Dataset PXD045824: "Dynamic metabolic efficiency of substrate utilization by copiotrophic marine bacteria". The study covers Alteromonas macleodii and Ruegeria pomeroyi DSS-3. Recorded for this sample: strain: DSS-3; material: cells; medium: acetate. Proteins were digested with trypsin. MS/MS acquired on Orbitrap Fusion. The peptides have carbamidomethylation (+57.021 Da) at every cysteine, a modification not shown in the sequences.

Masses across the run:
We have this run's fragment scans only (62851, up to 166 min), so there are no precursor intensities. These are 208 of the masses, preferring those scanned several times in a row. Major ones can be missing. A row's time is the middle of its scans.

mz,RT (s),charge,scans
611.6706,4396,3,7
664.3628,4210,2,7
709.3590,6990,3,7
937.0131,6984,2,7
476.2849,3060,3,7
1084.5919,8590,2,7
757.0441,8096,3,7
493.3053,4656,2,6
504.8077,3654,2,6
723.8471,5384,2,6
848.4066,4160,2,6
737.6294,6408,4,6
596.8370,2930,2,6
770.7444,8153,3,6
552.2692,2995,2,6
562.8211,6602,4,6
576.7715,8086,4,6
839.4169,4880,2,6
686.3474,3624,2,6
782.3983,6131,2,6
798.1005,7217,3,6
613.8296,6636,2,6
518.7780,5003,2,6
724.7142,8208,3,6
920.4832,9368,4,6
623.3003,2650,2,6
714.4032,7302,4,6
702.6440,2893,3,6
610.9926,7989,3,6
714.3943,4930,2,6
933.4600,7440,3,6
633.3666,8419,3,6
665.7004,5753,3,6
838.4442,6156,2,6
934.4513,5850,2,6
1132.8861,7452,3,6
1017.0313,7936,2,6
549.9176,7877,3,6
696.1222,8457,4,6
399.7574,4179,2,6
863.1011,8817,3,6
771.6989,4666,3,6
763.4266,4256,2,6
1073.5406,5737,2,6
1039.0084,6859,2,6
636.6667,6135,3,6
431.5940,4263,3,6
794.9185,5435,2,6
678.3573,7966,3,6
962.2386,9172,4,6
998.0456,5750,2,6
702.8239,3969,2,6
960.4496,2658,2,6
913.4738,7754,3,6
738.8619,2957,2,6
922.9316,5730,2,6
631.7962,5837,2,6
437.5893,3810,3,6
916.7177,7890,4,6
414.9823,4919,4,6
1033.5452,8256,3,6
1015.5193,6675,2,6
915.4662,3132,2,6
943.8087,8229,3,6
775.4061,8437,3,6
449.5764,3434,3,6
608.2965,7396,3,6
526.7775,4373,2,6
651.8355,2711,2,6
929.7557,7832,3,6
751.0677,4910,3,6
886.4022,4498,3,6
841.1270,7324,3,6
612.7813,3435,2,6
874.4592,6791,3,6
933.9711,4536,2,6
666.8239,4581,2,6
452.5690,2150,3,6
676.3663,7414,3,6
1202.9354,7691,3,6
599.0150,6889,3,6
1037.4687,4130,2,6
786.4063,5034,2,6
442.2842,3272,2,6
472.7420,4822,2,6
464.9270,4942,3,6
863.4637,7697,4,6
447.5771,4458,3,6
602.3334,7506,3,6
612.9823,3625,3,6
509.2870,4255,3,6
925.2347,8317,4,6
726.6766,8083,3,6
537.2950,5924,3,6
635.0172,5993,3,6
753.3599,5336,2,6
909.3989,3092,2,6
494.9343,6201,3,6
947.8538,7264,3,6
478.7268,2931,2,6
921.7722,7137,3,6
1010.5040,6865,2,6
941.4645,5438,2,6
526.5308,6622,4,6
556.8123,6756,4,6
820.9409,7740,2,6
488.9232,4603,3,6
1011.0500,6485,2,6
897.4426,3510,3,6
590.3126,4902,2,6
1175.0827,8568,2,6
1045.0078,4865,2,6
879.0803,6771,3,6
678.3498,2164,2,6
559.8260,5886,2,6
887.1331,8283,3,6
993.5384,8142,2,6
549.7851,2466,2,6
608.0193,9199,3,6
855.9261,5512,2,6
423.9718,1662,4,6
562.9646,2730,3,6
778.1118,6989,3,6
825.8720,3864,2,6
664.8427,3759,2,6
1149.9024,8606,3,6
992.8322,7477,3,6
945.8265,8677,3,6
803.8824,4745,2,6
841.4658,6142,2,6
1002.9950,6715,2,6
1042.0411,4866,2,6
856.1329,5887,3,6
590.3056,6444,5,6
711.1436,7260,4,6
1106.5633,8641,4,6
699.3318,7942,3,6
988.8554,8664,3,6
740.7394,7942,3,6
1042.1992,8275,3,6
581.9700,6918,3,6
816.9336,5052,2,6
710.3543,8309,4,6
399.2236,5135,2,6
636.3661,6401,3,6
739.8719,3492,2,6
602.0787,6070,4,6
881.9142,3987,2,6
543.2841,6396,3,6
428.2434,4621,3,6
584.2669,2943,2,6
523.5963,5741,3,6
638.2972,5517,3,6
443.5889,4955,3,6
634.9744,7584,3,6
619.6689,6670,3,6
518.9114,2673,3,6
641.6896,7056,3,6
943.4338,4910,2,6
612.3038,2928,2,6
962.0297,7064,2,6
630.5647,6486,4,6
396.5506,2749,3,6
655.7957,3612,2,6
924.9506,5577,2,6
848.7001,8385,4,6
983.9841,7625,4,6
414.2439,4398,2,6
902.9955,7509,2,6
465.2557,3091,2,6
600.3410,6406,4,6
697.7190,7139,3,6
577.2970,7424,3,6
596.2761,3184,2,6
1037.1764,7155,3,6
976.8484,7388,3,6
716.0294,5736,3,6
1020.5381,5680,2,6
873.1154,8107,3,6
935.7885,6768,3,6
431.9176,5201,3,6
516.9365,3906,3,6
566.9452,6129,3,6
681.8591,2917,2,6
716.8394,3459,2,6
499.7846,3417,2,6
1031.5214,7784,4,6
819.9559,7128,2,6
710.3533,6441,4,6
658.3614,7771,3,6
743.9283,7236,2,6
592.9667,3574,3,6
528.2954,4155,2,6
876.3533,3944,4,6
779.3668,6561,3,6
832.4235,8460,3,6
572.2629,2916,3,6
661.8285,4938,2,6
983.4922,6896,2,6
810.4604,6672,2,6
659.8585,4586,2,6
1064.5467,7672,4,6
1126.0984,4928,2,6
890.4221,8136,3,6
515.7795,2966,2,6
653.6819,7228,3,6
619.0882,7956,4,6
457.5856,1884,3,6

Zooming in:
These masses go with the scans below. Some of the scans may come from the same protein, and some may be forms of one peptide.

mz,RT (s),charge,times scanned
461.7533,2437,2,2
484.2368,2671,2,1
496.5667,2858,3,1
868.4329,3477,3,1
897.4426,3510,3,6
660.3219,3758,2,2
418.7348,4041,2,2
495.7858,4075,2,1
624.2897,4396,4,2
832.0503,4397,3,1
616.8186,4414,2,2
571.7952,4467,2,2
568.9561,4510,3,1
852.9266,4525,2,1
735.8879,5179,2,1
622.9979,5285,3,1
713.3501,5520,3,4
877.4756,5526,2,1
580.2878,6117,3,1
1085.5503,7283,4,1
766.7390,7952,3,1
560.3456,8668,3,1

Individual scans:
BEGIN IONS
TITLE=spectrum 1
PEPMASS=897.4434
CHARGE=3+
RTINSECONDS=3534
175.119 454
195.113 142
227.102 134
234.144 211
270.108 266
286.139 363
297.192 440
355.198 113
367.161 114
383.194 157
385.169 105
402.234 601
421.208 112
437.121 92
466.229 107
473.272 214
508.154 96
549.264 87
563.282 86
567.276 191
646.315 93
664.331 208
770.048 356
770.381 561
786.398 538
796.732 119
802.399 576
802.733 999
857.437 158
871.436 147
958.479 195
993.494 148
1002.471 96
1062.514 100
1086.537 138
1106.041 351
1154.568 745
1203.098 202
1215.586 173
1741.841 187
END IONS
Putative peptide: GDLPPPEAATPETAKEQTAPSEAPAKS
Assignment confidence: probable
Source protein: Acetyl-coenzyme A carboxylase carboxyl transferase subunit beta (accD, Q5LLV4)
Peak assignments:
195.113	internal PP
227.102	internal PE
234.144	y2
286.139	b3
297.192	internal PAK
355.198	a4
383.194	b4
385.169	internal APSE
402.234	y4
421.208	internal PPPE
466.229	internal PPEAA
473.272	y5
563.282	internal PPPEAA
567.276	internal PPEAAT
786.398	y8
802.399	y24 3+
802.733	y24 3+ M+1
857.437	y9
871.436	y17 2+
958.479	y10
1086.537	y11
1106.041	y22 2+
1154.568	y23 2+
1203.098	y24 2+
1215.586	y12
1741.841	y17

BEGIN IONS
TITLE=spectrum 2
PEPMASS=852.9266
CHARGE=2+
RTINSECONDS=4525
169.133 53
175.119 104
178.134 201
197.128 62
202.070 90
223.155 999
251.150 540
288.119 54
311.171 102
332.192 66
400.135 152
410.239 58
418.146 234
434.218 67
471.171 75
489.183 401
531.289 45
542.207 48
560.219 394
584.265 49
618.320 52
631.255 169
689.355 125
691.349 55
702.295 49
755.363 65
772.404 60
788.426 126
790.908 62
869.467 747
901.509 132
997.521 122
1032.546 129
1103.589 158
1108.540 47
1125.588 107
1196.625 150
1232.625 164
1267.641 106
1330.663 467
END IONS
Putative peptide: GTGEKEAMLVASGEIGR
Assignment confidence: probable
Source protein: Acetyl-coenzyme A carboxylase carboxyl transferase subunit beta (accD, Q5LLV4)
Peak assignments:
175.119	y1
531.289	y5
584.265	b6-H2O
618.320	y6
689.355	y7
788.426	y8
901.509	y9
1032.546	y10
1103.589	y11
1232.625	y12

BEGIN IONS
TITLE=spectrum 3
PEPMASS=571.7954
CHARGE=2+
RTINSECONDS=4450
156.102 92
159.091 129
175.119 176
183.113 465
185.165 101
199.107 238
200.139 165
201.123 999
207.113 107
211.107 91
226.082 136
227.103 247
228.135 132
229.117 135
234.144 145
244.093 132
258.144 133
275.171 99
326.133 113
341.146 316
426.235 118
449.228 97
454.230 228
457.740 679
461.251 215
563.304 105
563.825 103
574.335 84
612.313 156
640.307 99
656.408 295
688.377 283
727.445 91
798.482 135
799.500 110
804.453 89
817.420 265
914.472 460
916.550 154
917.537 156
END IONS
Putative peptide: EVPENLWQK
Assignment confidence: confident
Source protein: Acetyl-coenzyme A carboxylase carboxyl transferase subunit beta (accD, Q5LLV4)
Peak assignments:
159.091	immonium W
199.107	internal PE-CO
200.139	internal NL-CO
201.123	a2
211.107	b2-H2O
226.082	internal EN-H2O
227.103	internal PE
228.135	internal NL
229.117	b2
244.093	internal EN
258.144	y2-NH3
275.171	y2
341.146	internal PEN
449.228	y7-NH3 2+
454.230	internal PENL
457.740	y7 2+
461.251	y3
574.335	y4
640.307	internal PENLW
688.377	y5
817.420	y6
914.472	y7

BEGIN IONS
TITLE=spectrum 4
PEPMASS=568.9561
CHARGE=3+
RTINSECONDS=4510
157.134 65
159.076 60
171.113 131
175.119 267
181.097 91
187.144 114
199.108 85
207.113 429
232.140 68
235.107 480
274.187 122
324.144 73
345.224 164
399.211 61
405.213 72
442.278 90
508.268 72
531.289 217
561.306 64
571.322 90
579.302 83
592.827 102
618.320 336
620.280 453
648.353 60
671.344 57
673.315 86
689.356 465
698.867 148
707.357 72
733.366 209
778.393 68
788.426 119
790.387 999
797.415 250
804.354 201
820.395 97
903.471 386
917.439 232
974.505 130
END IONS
Same neutral mass as scan 2, at another charge and at about the same time. The peaks in common include that scan's y1, y5, y6, y7 and y8.
Putative peptide: GTGEKEAMLVASGEIGR
Assignment confidence: confident
Source protein: Acetyl-coenzyme A carboxylase carboxyl transferase subunit beta (accD, Q5LLV4)
Peak assignments:
159.076	b2
175.119	y1
232.140	y2
345.224	y3
508.268	y10-NH3 2+
531.289	y5
618.320	y6
671.344	y7-H2O
673.315	b7
689.356	y7
788.426	y8
804.354	b8
917.439	b9

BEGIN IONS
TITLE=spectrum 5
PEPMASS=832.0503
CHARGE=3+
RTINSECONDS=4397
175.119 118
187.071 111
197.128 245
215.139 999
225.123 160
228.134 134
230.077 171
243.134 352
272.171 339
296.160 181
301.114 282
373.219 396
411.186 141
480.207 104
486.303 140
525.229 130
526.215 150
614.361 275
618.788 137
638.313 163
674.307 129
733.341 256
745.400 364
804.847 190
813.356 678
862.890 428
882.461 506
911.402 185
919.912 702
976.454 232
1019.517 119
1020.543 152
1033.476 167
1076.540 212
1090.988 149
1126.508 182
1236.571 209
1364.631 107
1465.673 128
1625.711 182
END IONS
Putative peptide: ELADNLNVCTQCGHHMQITPR
Assignment confidence: confident
Source protein: Acetyl-coenzyme A carboxylase carboxyl transferase subunit beta (accD, Q5LLV4)
Peak assignments:
175.119	y1
187.071	internal AD
215.139	a2
225.123	b2-H2O
228.134	internal NL
230.077	internal DN
243.134	b2
272.171	y2
296.160	b3-H2O
301.114	internal ADN
373.219	y3
411.186	b4-H2O
486.303	y4
525.229	b5-H2O
526.215	b5-NH3
614.361	y5
618.788	y10 2+
638.313	b6-H2O
674.307	y11-NH3 2+
733.341	y12 2+
745.400	y6
804.847	y13-NH3 2+
813.356	y13 2+
862.890	y14 2+
882.461	y7
911.402	y15-NH3 2+
919.912	y15 2+
976.454	y16 2+
1019.517	y8
1033.476	y17 2+
1076.540	y9
1090.988	y18 2+
1126.508	y19 2+
1236.571	y10
1364.631	y11
1465.673	y12
1625.711	y13

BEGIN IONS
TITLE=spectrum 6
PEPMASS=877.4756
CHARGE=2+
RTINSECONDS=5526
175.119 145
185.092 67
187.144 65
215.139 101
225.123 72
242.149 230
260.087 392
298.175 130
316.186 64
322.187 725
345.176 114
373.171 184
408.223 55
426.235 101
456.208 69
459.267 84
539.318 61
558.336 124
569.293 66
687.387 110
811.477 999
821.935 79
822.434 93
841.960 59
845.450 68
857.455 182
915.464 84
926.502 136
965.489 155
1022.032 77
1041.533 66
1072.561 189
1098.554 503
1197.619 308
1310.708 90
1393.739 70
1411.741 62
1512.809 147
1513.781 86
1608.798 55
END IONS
Putative peptide: LQTTLVGDDPGVVLGNR
Assignment confidence: confident
Source protein: histidine kinase (SPO0163, Q5LWV8)
Peak assignments:
175.119	y1
187.144	internal TL-CO
215.139	internal TL
225.123	b2-NH3
242.149	b2
298.175	internal TTL-H2O
316.186	internal TTL
426.235	b4-H2O
459.267	y4
539.318	b5-H2O
558.336	y5
811.477	y8
926.502	y9
1041.533	y10
1098.554	y11
1197.619	y12
1310.708	y13
1393.739	y14-H2O
1411.741	y14
1512.809	y15

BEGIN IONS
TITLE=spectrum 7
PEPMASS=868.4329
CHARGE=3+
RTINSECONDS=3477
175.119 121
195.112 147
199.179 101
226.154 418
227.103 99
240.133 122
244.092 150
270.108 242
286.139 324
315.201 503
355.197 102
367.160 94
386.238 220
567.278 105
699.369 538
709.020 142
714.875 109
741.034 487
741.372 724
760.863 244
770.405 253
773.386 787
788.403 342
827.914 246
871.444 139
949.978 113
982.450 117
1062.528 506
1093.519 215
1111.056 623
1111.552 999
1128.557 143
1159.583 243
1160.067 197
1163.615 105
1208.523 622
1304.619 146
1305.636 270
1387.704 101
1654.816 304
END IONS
Against scan 1, the neutral mass is about 87.03 Da lighter. Recurring here: scan 1's b3. Moved by the same mass: scan 1's y4 to 315.201 (y3 here), y5 to 386.238 (y4 here), y8 to 699.369 (y7 here), y9 to 770.405 (y8 here), y10 to 871.444 (y9 here).
Putative peptide: GDLPPPEAATPETAKEQTAPSEAPAK
Assignment confidence: probable
Source protein: Acetyl-coenzyme A carboxylase carboxyl transferase subunit beta (accD, Q5LLV4)
Peak assignments:
240.133	internal APA
286.139	b3
315.201	y3
386.238	y4
567.278	internal PPEAAT
699.369	y7
714.875	y14 2+
770.405	y8
773.386	y23 3+
827.914	y16 2+
871.444	y9
1062.528	y21 2+
1111.056	y22 2+
1111.552	y22 2+ M+1
1128.557	y11
1159.583	y23 2+
1654.816	y16

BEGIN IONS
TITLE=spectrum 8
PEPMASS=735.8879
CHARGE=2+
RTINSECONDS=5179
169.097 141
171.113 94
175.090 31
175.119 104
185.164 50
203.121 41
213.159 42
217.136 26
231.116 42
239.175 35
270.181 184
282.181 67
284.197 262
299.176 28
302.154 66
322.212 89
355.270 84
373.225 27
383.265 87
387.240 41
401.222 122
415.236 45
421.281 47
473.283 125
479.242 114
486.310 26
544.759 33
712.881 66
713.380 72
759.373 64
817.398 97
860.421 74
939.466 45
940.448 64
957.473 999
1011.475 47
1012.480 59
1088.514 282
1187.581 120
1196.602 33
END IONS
Putative peptide: IGIVMPTGNDNLAR
Assignment confidence: confident
Source protein: Peptidase S8/S53 domain-containing protein (SPO0745, Q5LVF7)
Peak assignments:
171.113	b2
175.119	y1
185.164	internal IV-CO
203.121	internal VM-CO
213.159	internal IV
231.116	internal VM
270.181	internal GIV
284.197	b3
355.270	a4
383.265	b4
401.222	internal GIVM
473.283	y4
479.242	y9 2+
544.759	y10 2+
759.373	y7
860.421	y8
939.466	y9-H2O
940.448	y9-NH3
957.473	y9
1088.514	y10
1187.581	y11

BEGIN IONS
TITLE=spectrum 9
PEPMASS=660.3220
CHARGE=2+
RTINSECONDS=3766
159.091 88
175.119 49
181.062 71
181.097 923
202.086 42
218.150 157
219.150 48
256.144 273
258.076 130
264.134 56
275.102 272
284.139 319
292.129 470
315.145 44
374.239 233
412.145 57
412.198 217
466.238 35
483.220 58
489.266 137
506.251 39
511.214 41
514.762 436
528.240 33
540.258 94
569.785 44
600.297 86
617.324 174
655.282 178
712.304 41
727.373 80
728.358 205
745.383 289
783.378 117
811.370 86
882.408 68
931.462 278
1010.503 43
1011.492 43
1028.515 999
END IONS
Putative peptide: YQPWQQDGVAK
Assignment confidence: confident
Source protein: Uncharacterized protein (SPO3672, Q5LM91)
Peak assignments:
159.091	immonium W
218.150	y2
256.144	internal PW-CO
264.134	a2
275.102	b2-NH3
284.139	internal PW
292.129	b2
315.145	internal WQ
374.239	y4
412.198	internal QPW
466.238	y8 2+
489.266	y5
506.251	y9-NH3 2+
514.762	y9 2+
540.258	internal QPWQ
569.785	y10-H2O 2+
600.297	y6-NH3
617.324	y6
655.282	internal PWQQD
712.304	internal PWQQDG
727.373	y7-H2O
728.358	y7-NH3
745.383	y7
931.462	y8
1010.503	y9-H2O
1011.492	y9-NH3
1028.515	y9

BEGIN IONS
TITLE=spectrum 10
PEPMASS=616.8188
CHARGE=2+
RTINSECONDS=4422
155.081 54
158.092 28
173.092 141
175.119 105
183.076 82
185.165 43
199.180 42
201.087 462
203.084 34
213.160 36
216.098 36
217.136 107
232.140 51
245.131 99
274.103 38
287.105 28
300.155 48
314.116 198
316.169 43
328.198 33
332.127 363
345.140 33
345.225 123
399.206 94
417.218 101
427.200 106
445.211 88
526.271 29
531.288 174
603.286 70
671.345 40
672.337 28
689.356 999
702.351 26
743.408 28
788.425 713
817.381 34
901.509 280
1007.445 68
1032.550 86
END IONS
Against scan 2, this peptide measures about 472.22 Da lighter. The peaks in common include that scan's y1, y5, y7, y8, y9 and y10.
Putative peptide: EAMLVASGEIGR
Assignment confidence: confident
Source protein: Acetyl-coenzyme A carboxylase carboxyl transferase subunit beta (accD, Q5LLV4)
Peak assignments:
158.092	y1-NH3
173.092	a2
175.119	y1
183.076	b2-H2O
185.165	internal LV-CO
201.087	b2
203.084	internal AM
213.160	internal LV
216.098	internal ASG
217.136	internal ML-CO
232.140	y2
245.131	internal ML
274.103	internal SGE
300.155	internal GEI
314.116	b3-H2O
316.169	internal AML
328.198	y3-NH3
332.127	b3
345.140	internal ASGE
345.225	y3
417.218	a4
427.200	b4-H2O
445.211	b4
526.271	b5-H2O
531.288	y5
671.345	y7-H2O
689.356	y7
702.351	b7
788.425	y8
901.509	y9
1032.550	y10

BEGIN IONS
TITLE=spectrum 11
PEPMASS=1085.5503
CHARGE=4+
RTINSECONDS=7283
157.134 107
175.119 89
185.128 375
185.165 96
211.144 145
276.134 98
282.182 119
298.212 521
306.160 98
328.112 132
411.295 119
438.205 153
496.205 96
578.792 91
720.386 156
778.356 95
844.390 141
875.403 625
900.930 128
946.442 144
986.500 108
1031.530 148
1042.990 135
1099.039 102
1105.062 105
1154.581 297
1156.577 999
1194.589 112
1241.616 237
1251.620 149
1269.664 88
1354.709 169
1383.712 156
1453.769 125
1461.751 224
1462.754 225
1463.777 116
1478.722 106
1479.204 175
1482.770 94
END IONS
Putative peptide: unidentified
Part of the spectrum fits: VIGGYNGGDITFPDDPALVLSPAEHPYLAEK (3+, m/z 1085.88): y8 986.500, y10 1154.581, y11 1241.616, y12 1354.709, y13 1453.769

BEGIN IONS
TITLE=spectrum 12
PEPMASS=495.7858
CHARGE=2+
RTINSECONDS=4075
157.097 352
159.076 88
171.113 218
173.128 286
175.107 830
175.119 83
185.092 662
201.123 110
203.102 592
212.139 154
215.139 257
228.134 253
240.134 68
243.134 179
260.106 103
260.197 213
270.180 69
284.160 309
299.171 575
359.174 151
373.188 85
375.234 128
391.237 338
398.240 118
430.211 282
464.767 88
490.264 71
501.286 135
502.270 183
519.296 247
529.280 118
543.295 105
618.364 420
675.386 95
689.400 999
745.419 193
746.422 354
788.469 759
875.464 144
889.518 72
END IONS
Putative peptide: TTVAVQMLK
Assignment confidence: confident
Source protein: Acetyl-coenzyme A carboxylase carboxyl transferase subunit beta (accD, Q5LLV4)
Peak assignments:
171.113	internal VA
173.128	internal TV-CO
175.107	a2
185.092	b2-H2O
201.123	internal TV
203.102	b2
228.134	internal VQ
260.106	internal QM
260.197	y2
270.180	internal VAV
284.160	b3-H2O
299.171	internal AVQ
359.174	internal VQM
373.188	internal QML
391.237	y3
398.240	internal VAVQ
430.211	internal AVQM
501.286	y4-H2O
502.270	y4-NH3
519.296	y4
618.364	y5
689.400	y6
788.469	y7
889.518	y8

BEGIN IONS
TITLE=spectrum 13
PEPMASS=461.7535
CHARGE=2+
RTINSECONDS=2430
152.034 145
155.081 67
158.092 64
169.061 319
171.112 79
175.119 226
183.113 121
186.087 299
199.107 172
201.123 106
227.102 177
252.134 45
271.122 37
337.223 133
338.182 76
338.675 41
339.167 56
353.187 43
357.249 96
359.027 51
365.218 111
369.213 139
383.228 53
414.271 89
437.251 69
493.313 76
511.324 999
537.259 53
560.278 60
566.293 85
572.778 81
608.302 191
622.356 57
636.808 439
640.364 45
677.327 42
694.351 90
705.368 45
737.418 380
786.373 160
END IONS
Putative peptide: GQPEPGPLK
Assignment confidence: confident
Source protein: histidine kinase (SPO0163, Q5LWV8)
Peak assignments:
155.081	internal PG
158.092	a2
169.061	b2-NH3
186.087	b2
199.107	internal PE-CO
227.102	internal PE
252.134	internal PGP
357.249	y3
365.218	internal PGPL
369.213	y7 2+
414.271	y4
511.324	y5
622.356	y6-H2O
640.364	y6
737.418	y7

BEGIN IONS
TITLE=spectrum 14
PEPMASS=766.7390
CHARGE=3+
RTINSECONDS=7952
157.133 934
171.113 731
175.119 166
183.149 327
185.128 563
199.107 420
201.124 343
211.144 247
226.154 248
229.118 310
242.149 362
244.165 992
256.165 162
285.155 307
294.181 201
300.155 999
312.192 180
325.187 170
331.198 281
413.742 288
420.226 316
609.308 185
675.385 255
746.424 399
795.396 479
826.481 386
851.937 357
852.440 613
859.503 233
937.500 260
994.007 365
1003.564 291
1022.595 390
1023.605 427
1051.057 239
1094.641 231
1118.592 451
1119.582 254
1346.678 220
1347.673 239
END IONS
Putative peptide: TPLNGILGSLDLMERDELSPK
Assignment confidence: probable
Source protein: histidine kinase (SPO0163, Q5LWV8)
Peak assignments:
171.113	a2
199.107	b2
226.154	y2-H2O
244.165	y2
285.155	internal LNG
294.181	b3-H2O
312.192	b3
325.187	internal PLN
331.198	y3
609.308	y10 2+
795.396	y14 2+
851.937	y15 2+
852.440	y15 2+ M+1
994.007	y18 2+
Apparently also in the isolation window: AIDLDGSLAAAIAAMK (2+, m/z 765.91): b2 185.128, b3 300.155, y4 420.226, y7 675.385, y8 746.424, y9 859.503, y11 1003.564, y12 1118.592

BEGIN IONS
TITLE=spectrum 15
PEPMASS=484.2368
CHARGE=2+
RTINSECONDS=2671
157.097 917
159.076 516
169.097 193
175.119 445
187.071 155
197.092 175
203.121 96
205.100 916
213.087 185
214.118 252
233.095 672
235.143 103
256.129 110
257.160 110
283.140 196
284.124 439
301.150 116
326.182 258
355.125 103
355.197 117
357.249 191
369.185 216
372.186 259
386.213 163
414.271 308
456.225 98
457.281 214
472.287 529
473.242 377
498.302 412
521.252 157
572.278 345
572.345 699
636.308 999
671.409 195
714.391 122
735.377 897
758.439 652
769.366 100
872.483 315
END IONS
Putative peptide: TMVYSPNR
Assignment confidence: confident
Source protein: Uncharacterized protein (SPO3672, Q5LM91)
Peak assignments:
175.119	y1
205.100	a2
233.095	b2
369.185	y3-NH3
386.213	y3
473.242	y4
636.308	y5
735.377	y6

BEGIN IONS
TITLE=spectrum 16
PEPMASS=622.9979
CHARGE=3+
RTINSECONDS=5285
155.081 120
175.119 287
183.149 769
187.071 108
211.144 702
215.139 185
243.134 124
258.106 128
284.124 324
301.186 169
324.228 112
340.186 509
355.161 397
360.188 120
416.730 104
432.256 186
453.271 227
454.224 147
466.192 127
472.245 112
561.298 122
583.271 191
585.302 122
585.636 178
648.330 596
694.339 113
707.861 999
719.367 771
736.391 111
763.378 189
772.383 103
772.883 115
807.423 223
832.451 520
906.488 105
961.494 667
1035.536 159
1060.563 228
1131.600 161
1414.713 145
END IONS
Putative peptide: LPLEPGEAVELASEKER
Assignment confidence: confident
Source protein: histidine kinase (SPO0163, Q5LWV8)
Peak assignments:
155.081	internal PG
175.119	y1
183.149	a2
187.071	internal GE
211.144	b2
215.139	internal LE-CO
243.134	internal LE
258.106	internal GEA
284.124	internal EPG
324.228	b3
340.186	internal PLE
355.161	internal PGEA
360.188	y6 2+
416.730	y7 2+
432.256	y3
453.271	b4
472.245	y8-H2O 2+
561.298	y4
583.271	internal PGEAVE
585.302	y16 3+
585.636	y16 3+ M+1
648.330	y5
707.861	y13 2+
719.367	y6
736.391	b7
763.378	y14-H2O 2+
772.383	y14 2+
772.883	y14 2+ M+1
807.423	b8
832.451	y7
906.488	b9
961.494	y8
1035.536	b10
1060.563	y9
1131.600	y10
1414.713	y13

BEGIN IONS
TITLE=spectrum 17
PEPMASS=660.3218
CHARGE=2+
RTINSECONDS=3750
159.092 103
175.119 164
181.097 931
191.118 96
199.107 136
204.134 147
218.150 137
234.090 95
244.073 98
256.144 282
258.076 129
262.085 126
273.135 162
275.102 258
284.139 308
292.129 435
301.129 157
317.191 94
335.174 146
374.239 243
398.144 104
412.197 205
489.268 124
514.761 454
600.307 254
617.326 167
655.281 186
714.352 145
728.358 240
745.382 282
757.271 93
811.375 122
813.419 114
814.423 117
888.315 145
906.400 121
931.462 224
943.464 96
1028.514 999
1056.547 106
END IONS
Same precursor as scan 9 and at about the same time. Shared peaks include that scan's y2, y4, y5, y6, y7, y8, y9 and y9 2+.
Putative peptide: YQPWQQDGVAK
Assignment confidence: confident
Source protein: Uncharacterized protein (SPO3672, Q5LM91)
Peak assignments:
159.092	immonium W
218.150	y2
256.144	internal PW-CO
275.102	b2-NH3
284.139	internal PW
292.129	b2
374.239	y4
412.197	internal QPW
489.268	y5
514.761	y9 2+
617.326	y6
655.281	internal PWQQD
728.358	y7-NH3
745.382	y7
931.462	y8
1028.514	y9
Apparently also in the isolation window: CTLEVNPADAAR (2+, m/z 658.82): y1 175.119, b2 262.085, y3 317.191, y6 600.307, y7 714.352, y8 813.419

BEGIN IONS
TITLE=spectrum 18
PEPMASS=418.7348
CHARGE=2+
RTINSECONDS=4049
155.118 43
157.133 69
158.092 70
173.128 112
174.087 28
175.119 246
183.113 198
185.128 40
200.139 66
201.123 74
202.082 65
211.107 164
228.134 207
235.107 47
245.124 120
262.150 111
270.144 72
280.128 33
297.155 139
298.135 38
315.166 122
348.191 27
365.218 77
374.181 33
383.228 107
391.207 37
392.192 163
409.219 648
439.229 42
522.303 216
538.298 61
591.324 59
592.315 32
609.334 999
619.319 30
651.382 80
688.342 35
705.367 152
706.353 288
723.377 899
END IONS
Putative peptide: INSIFSR
Assignment confidence: confident
Source protein: Acetyl-coenzyme A carboxylase carboxyl transferase subunit beta (accD, Q5LLV4)
Peak assignments:
158.092	y1-NH3
173.128	internal SI-CO
174.087	internal NS-CO
175.119	y1
183.113	internal SI-H2O
200.139	a2
201.123	internal SI
202.082	internal NS
211.107	b2-NH3
228.134	b2
235.107	internal FS
245.124	y2-NH3
262.150	y2
297.155	b3-H2O
315.166	b3
348.191	internal SIF
391.207	y3-H2O
392.192	y3-NH3
409.219	y3
522.303	y4
591.324	y5-H2O
609.334	y5
705.367	y6-H2O
706.353	y6-NH3
723.377	y6

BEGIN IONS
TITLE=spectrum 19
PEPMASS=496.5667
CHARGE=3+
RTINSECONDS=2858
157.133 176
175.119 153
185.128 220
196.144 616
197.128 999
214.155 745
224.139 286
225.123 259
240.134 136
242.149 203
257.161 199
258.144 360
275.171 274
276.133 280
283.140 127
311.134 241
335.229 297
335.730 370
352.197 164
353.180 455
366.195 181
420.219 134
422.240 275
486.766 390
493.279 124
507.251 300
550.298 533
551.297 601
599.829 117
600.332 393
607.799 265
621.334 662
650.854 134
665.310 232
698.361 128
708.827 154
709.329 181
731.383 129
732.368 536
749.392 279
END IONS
Putative peptide: ASDGRPSFYSSTGR
Assignment confidence: probable
Source protein: Peptidase S8/S53 domain-containing protein (SPO0745, Q5LVF7)
Peak assignments:
175.119	y1
420.219	y4
507.251	y5
607.799	y11 2+
665.310	y12 2+
708.827	y13 2+
709.329	y13 2+ M+1
Apparently also in the isolation window: QIQAGAFQK (2+, m/z 495.77): b2 242.149, y2 275.171, y3 422.240, y4 493.279, y5 550.298, y6 621.334, y7 749.392

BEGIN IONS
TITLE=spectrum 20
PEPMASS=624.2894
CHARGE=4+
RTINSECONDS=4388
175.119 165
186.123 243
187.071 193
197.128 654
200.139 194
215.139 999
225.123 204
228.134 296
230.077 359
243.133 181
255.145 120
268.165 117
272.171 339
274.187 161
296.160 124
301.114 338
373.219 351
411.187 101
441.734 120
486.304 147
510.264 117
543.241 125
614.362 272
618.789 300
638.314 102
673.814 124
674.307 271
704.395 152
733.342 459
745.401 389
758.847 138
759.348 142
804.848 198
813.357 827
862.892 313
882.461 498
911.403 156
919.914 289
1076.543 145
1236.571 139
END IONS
The same neutral mass as scan 5, in a different charge state and at about the same time. The peaks in common include that scan's y7, y9, y10, y10 2+, y12 2+, y13 2+, y14 2+ and y15 2+.
Putative peptide: ELADNLNVCTQCGHHMQITPR
Assignment confidence: confident
Source protein: Acetyl-coenzyme A carboxylase carboxyl transferase subunit beta (accD, Q5LLV4)
Peak assignments:
175.119	y1
187.071	internal AD
200.139	internal NL-CO
215.139	a2
225.123	b2-H2O
228.134	internal NL
230.077	internal DN
243.133	b2
255.145	y2-NH3
272.171	y2
296.160	b3-H2O
301.114	internal ADN
373.219	y3
411.187	b4-H2O
441.734	y7 2+
486.304	y4
510.264	y8 2+
543.241	b5
614.362	y5
618.789	y10 2+
638.314	b6-H2O
673.814	y11-H2O 2+
674.307	y11-NH3 2+
733.342	y12 2+
745.401	y6
804.848	y13-NH3 2+
813.357	y13 2+
862.892	y14 2+
882.461	y7
911.403	y15-NH3 2+
919.914	y15 2+
1076.543	y9
1236.571	y10

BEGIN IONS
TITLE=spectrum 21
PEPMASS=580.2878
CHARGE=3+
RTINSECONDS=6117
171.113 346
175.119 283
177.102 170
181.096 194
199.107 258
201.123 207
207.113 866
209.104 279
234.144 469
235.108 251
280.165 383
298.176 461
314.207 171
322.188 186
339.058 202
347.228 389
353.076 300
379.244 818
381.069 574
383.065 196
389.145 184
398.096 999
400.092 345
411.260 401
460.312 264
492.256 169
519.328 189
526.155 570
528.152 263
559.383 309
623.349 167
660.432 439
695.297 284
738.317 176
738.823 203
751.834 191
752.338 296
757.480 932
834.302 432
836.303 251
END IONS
Putative peptide: no peptide assigned

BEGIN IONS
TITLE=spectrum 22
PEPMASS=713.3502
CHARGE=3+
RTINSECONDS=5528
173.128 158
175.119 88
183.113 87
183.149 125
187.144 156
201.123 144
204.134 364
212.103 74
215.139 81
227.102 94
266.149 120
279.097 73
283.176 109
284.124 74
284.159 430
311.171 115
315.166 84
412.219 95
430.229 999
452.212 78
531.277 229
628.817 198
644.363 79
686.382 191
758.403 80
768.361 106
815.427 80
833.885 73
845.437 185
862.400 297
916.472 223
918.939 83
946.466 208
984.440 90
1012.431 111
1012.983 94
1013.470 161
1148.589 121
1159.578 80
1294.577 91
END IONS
Putative peptide: not identified

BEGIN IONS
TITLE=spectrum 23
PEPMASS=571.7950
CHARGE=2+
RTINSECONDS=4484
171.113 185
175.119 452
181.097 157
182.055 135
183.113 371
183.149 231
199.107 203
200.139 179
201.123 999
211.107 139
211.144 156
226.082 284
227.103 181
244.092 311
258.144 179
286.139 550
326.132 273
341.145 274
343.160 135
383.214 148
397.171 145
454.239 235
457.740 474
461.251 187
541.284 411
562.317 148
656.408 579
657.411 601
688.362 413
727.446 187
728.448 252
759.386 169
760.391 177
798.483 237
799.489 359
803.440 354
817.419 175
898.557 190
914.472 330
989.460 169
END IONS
The same precursor as scan 3. Recurring here: scan 3's y3, y6, y7 and y7 2+.
Putative peptide: EVPENLWQK
Assignment confidence: probable
Source protein: Acetyl-coenzyme A carboxylase carboxyl transferase subunit beta (accD, Q5LLV4)
Peak assignments:
201.123	a2
211.107	b2-H2O
258.144	y2-NH3
341.145	internal PEN
457.740	y7 2+
461.251	y3
817.419	y6
914.472	y7
Apparently also in the isolation window: LGDIYCNDAFSAAHR (3+, m/z 570.59): b2 171.113, y1 175.119, b3 286.139, y3 383.214, y5 541.284, y7 759.386

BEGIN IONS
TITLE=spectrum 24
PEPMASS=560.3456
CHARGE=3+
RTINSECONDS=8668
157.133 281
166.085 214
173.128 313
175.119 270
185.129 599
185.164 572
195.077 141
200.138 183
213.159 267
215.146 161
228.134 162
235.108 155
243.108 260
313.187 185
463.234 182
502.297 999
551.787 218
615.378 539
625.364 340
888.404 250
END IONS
Putative peptide: IALQQALVNLLGNAIK
Assignment confidence: probable
Source protein: histidine kinase (SPO0163, Q5LWV8)
Peak assignments:
157.133	a2
185.129	b2
185.164	internal LV-CO
200.138	internal NL-CO
213.159	internal LV
228.134	internal NL
243.108	internal GNA
313.187	internal ALQ
502.297	y5
615.378	y6
625.364	b6

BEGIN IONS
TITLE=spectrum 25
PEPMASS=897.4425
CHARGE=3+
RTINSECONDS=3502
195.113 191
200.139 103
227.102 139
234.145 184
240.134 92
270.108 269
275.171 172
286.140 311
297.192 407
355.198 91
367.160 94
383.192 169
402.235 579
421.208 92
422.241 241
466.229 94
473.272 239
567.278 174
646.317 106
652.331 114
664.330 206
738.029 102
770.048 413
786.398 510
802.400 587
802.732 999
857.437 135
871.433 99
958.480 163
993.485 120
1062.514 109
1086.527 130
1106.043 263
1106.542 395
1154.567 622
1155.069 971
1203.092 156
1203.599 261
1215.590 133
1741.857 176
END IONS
Same precursor as scan 1. The peaks in common include scan 1's y10, y12, y17, y17 2+, y22 2+, y23 2+, y24 2+ and y24 3+.
Putative peptide: GDLPPPEAATPETAKEQTAPSEAPAKS
Assignment confidence: probable
Source protein: Acetyl-coenzyme A carboxylase carboxyl transferase subunit beta (accD, Q5LLV4)
Peak assignments:
234.145	y2
240.134	internal APA
286.140	b3
297.192	internal PAK
355.198	a4
383.192	b4
402.235	y4
421.208	internal PPPE
466.229	internal PPEAA
473.272	y5
567.278	internal PPEAAT
786.398	y8
802.400	y24 3+
802.732	y24 3+ M+1
857.437	y9
871.433	y17 2+
958.480	y10
1106.043	y22 2+
1106.542	y22 2+ M+1
1154.567	y23 2+
1155.069	y23 2+ M+1
1203.092	y24 2+
1203.599	y24 2+ M+1
1215.590	y12
1741.857	y17

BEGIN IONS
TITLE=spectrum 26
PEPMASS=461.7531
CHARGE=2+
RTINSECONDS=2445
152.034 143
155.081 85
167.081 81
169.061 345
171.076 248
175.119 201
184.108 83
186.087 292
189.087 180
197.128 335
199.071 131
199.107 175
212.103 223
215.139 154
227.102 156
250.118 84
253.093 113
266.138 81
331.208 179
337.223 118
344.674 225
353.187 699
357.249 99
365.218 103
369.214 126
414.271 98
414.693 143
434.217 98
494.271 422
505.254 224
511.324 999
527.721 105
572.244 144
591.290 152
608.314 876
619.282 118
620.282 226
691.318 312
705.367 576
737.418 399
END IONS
The same precursor as scan 13 and at about the same time. Recurring here: that scan's b2, y3, y4, y5, y7 and y7 2+.
Putative peptide: GQPEPGPLK
Assignment confidence: confident
Source protein: histidine kinase (SPO0163, Q5LWV8)
Peak assignments:
169.061	b2-NH3
186.087	b2
357.249	y3
365.218	internal PGPL
369.214	y7 2+
414.271	y4
511.324	y5
737.418	y7

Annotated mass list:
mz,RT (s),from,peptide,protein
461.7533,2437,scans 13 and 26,GQPEPGPLK,histidine kinase (Q5LWV8)
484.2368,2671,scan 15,TMVYSPNR,Uncharacterized protein (Q5LM91)
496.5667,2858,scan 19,ASDGRPSFYSSTGR,Peptidase S8/S53 domain-containing protein (Q5LVF7)
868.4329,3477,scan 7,GDLPPPEAATPETAKEQTAPSEAPAK,accD
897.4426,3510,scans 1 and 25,GDLPPPEAATPETAKEQTAPSEAPAKS,accD
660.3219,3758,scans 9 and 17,YQPWQQDGVAK,Uncharacterized protein (Q5LM91)
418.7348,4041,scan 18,INSIFSR,accD
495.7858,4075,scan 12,TTVAVQMLK,accD
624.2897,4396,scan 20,ELADNLNVCTQCGHHMQITPR,accD
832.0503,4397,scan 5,ELADNLNVCTQCGHHMQITPR,accD
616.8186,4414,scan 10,EAMLVASGEIGR,accD
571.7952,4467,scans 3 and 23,EVPENLWQK,accD
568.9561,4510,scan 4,GTGEKEAMLVASGEIGR,accD
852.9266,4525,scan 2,GTGEKEAMLVASGEIGR,accD
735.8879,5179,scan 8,IGIVMPTGNDNLAR,Peptidase S8/S53 domain-containing protein (Q5LVF7)
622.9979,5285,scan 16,LPLEPGEAVELASEKER,histidine kinase (Q5LWV8)
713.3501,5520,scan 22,no label,-
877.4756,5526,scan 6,LQTTLVGDDPGVVLGNR,histidine kinase (Q5LWV8)
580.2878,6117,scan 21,no label,-
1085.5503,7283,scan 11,no label,-
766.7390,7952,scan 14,TPLNGILGSLDLMERDELSPK,histidine kinase (Q5LWV8)
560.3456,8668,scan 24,IALQQALVNLLGNAIK,histidine kinase (Q5LWV8)

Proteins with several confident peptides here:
- Scans 1, 2, 3, 4, 5, 7, 10, 12, 18, 20, 23 and 25: 8 peptides of Acetyl-coenzyme A carboxylase carboxyl transferase subunit beta (accD, Q5LLV4). These scans cover residues 12-18, 20-28, 40-60, 103-119, 182-190 and 288-314 of its 314 residues.
- Scans 6, 13, 14, 16, 24 and 26: 5 peptides of histidine kinase (SPO0163, Q5LWV8). These scans cover residues 361-381, 445-477 and 568-593 of its 823 residues.
- Scans 8 and 19: 2 peptides of Peptidase S8/S53 domain-containing protein (SPO0745, Q5LVF7). These scans cover residues 347-360 and 592-605 of its 738 residues.
- Scans 9, 15 and 17: 2 peptides of Uncharacterized protein (SPO3672, Q5LM91). These scans cover residues 27-37 and 94-101 of its 158 residues.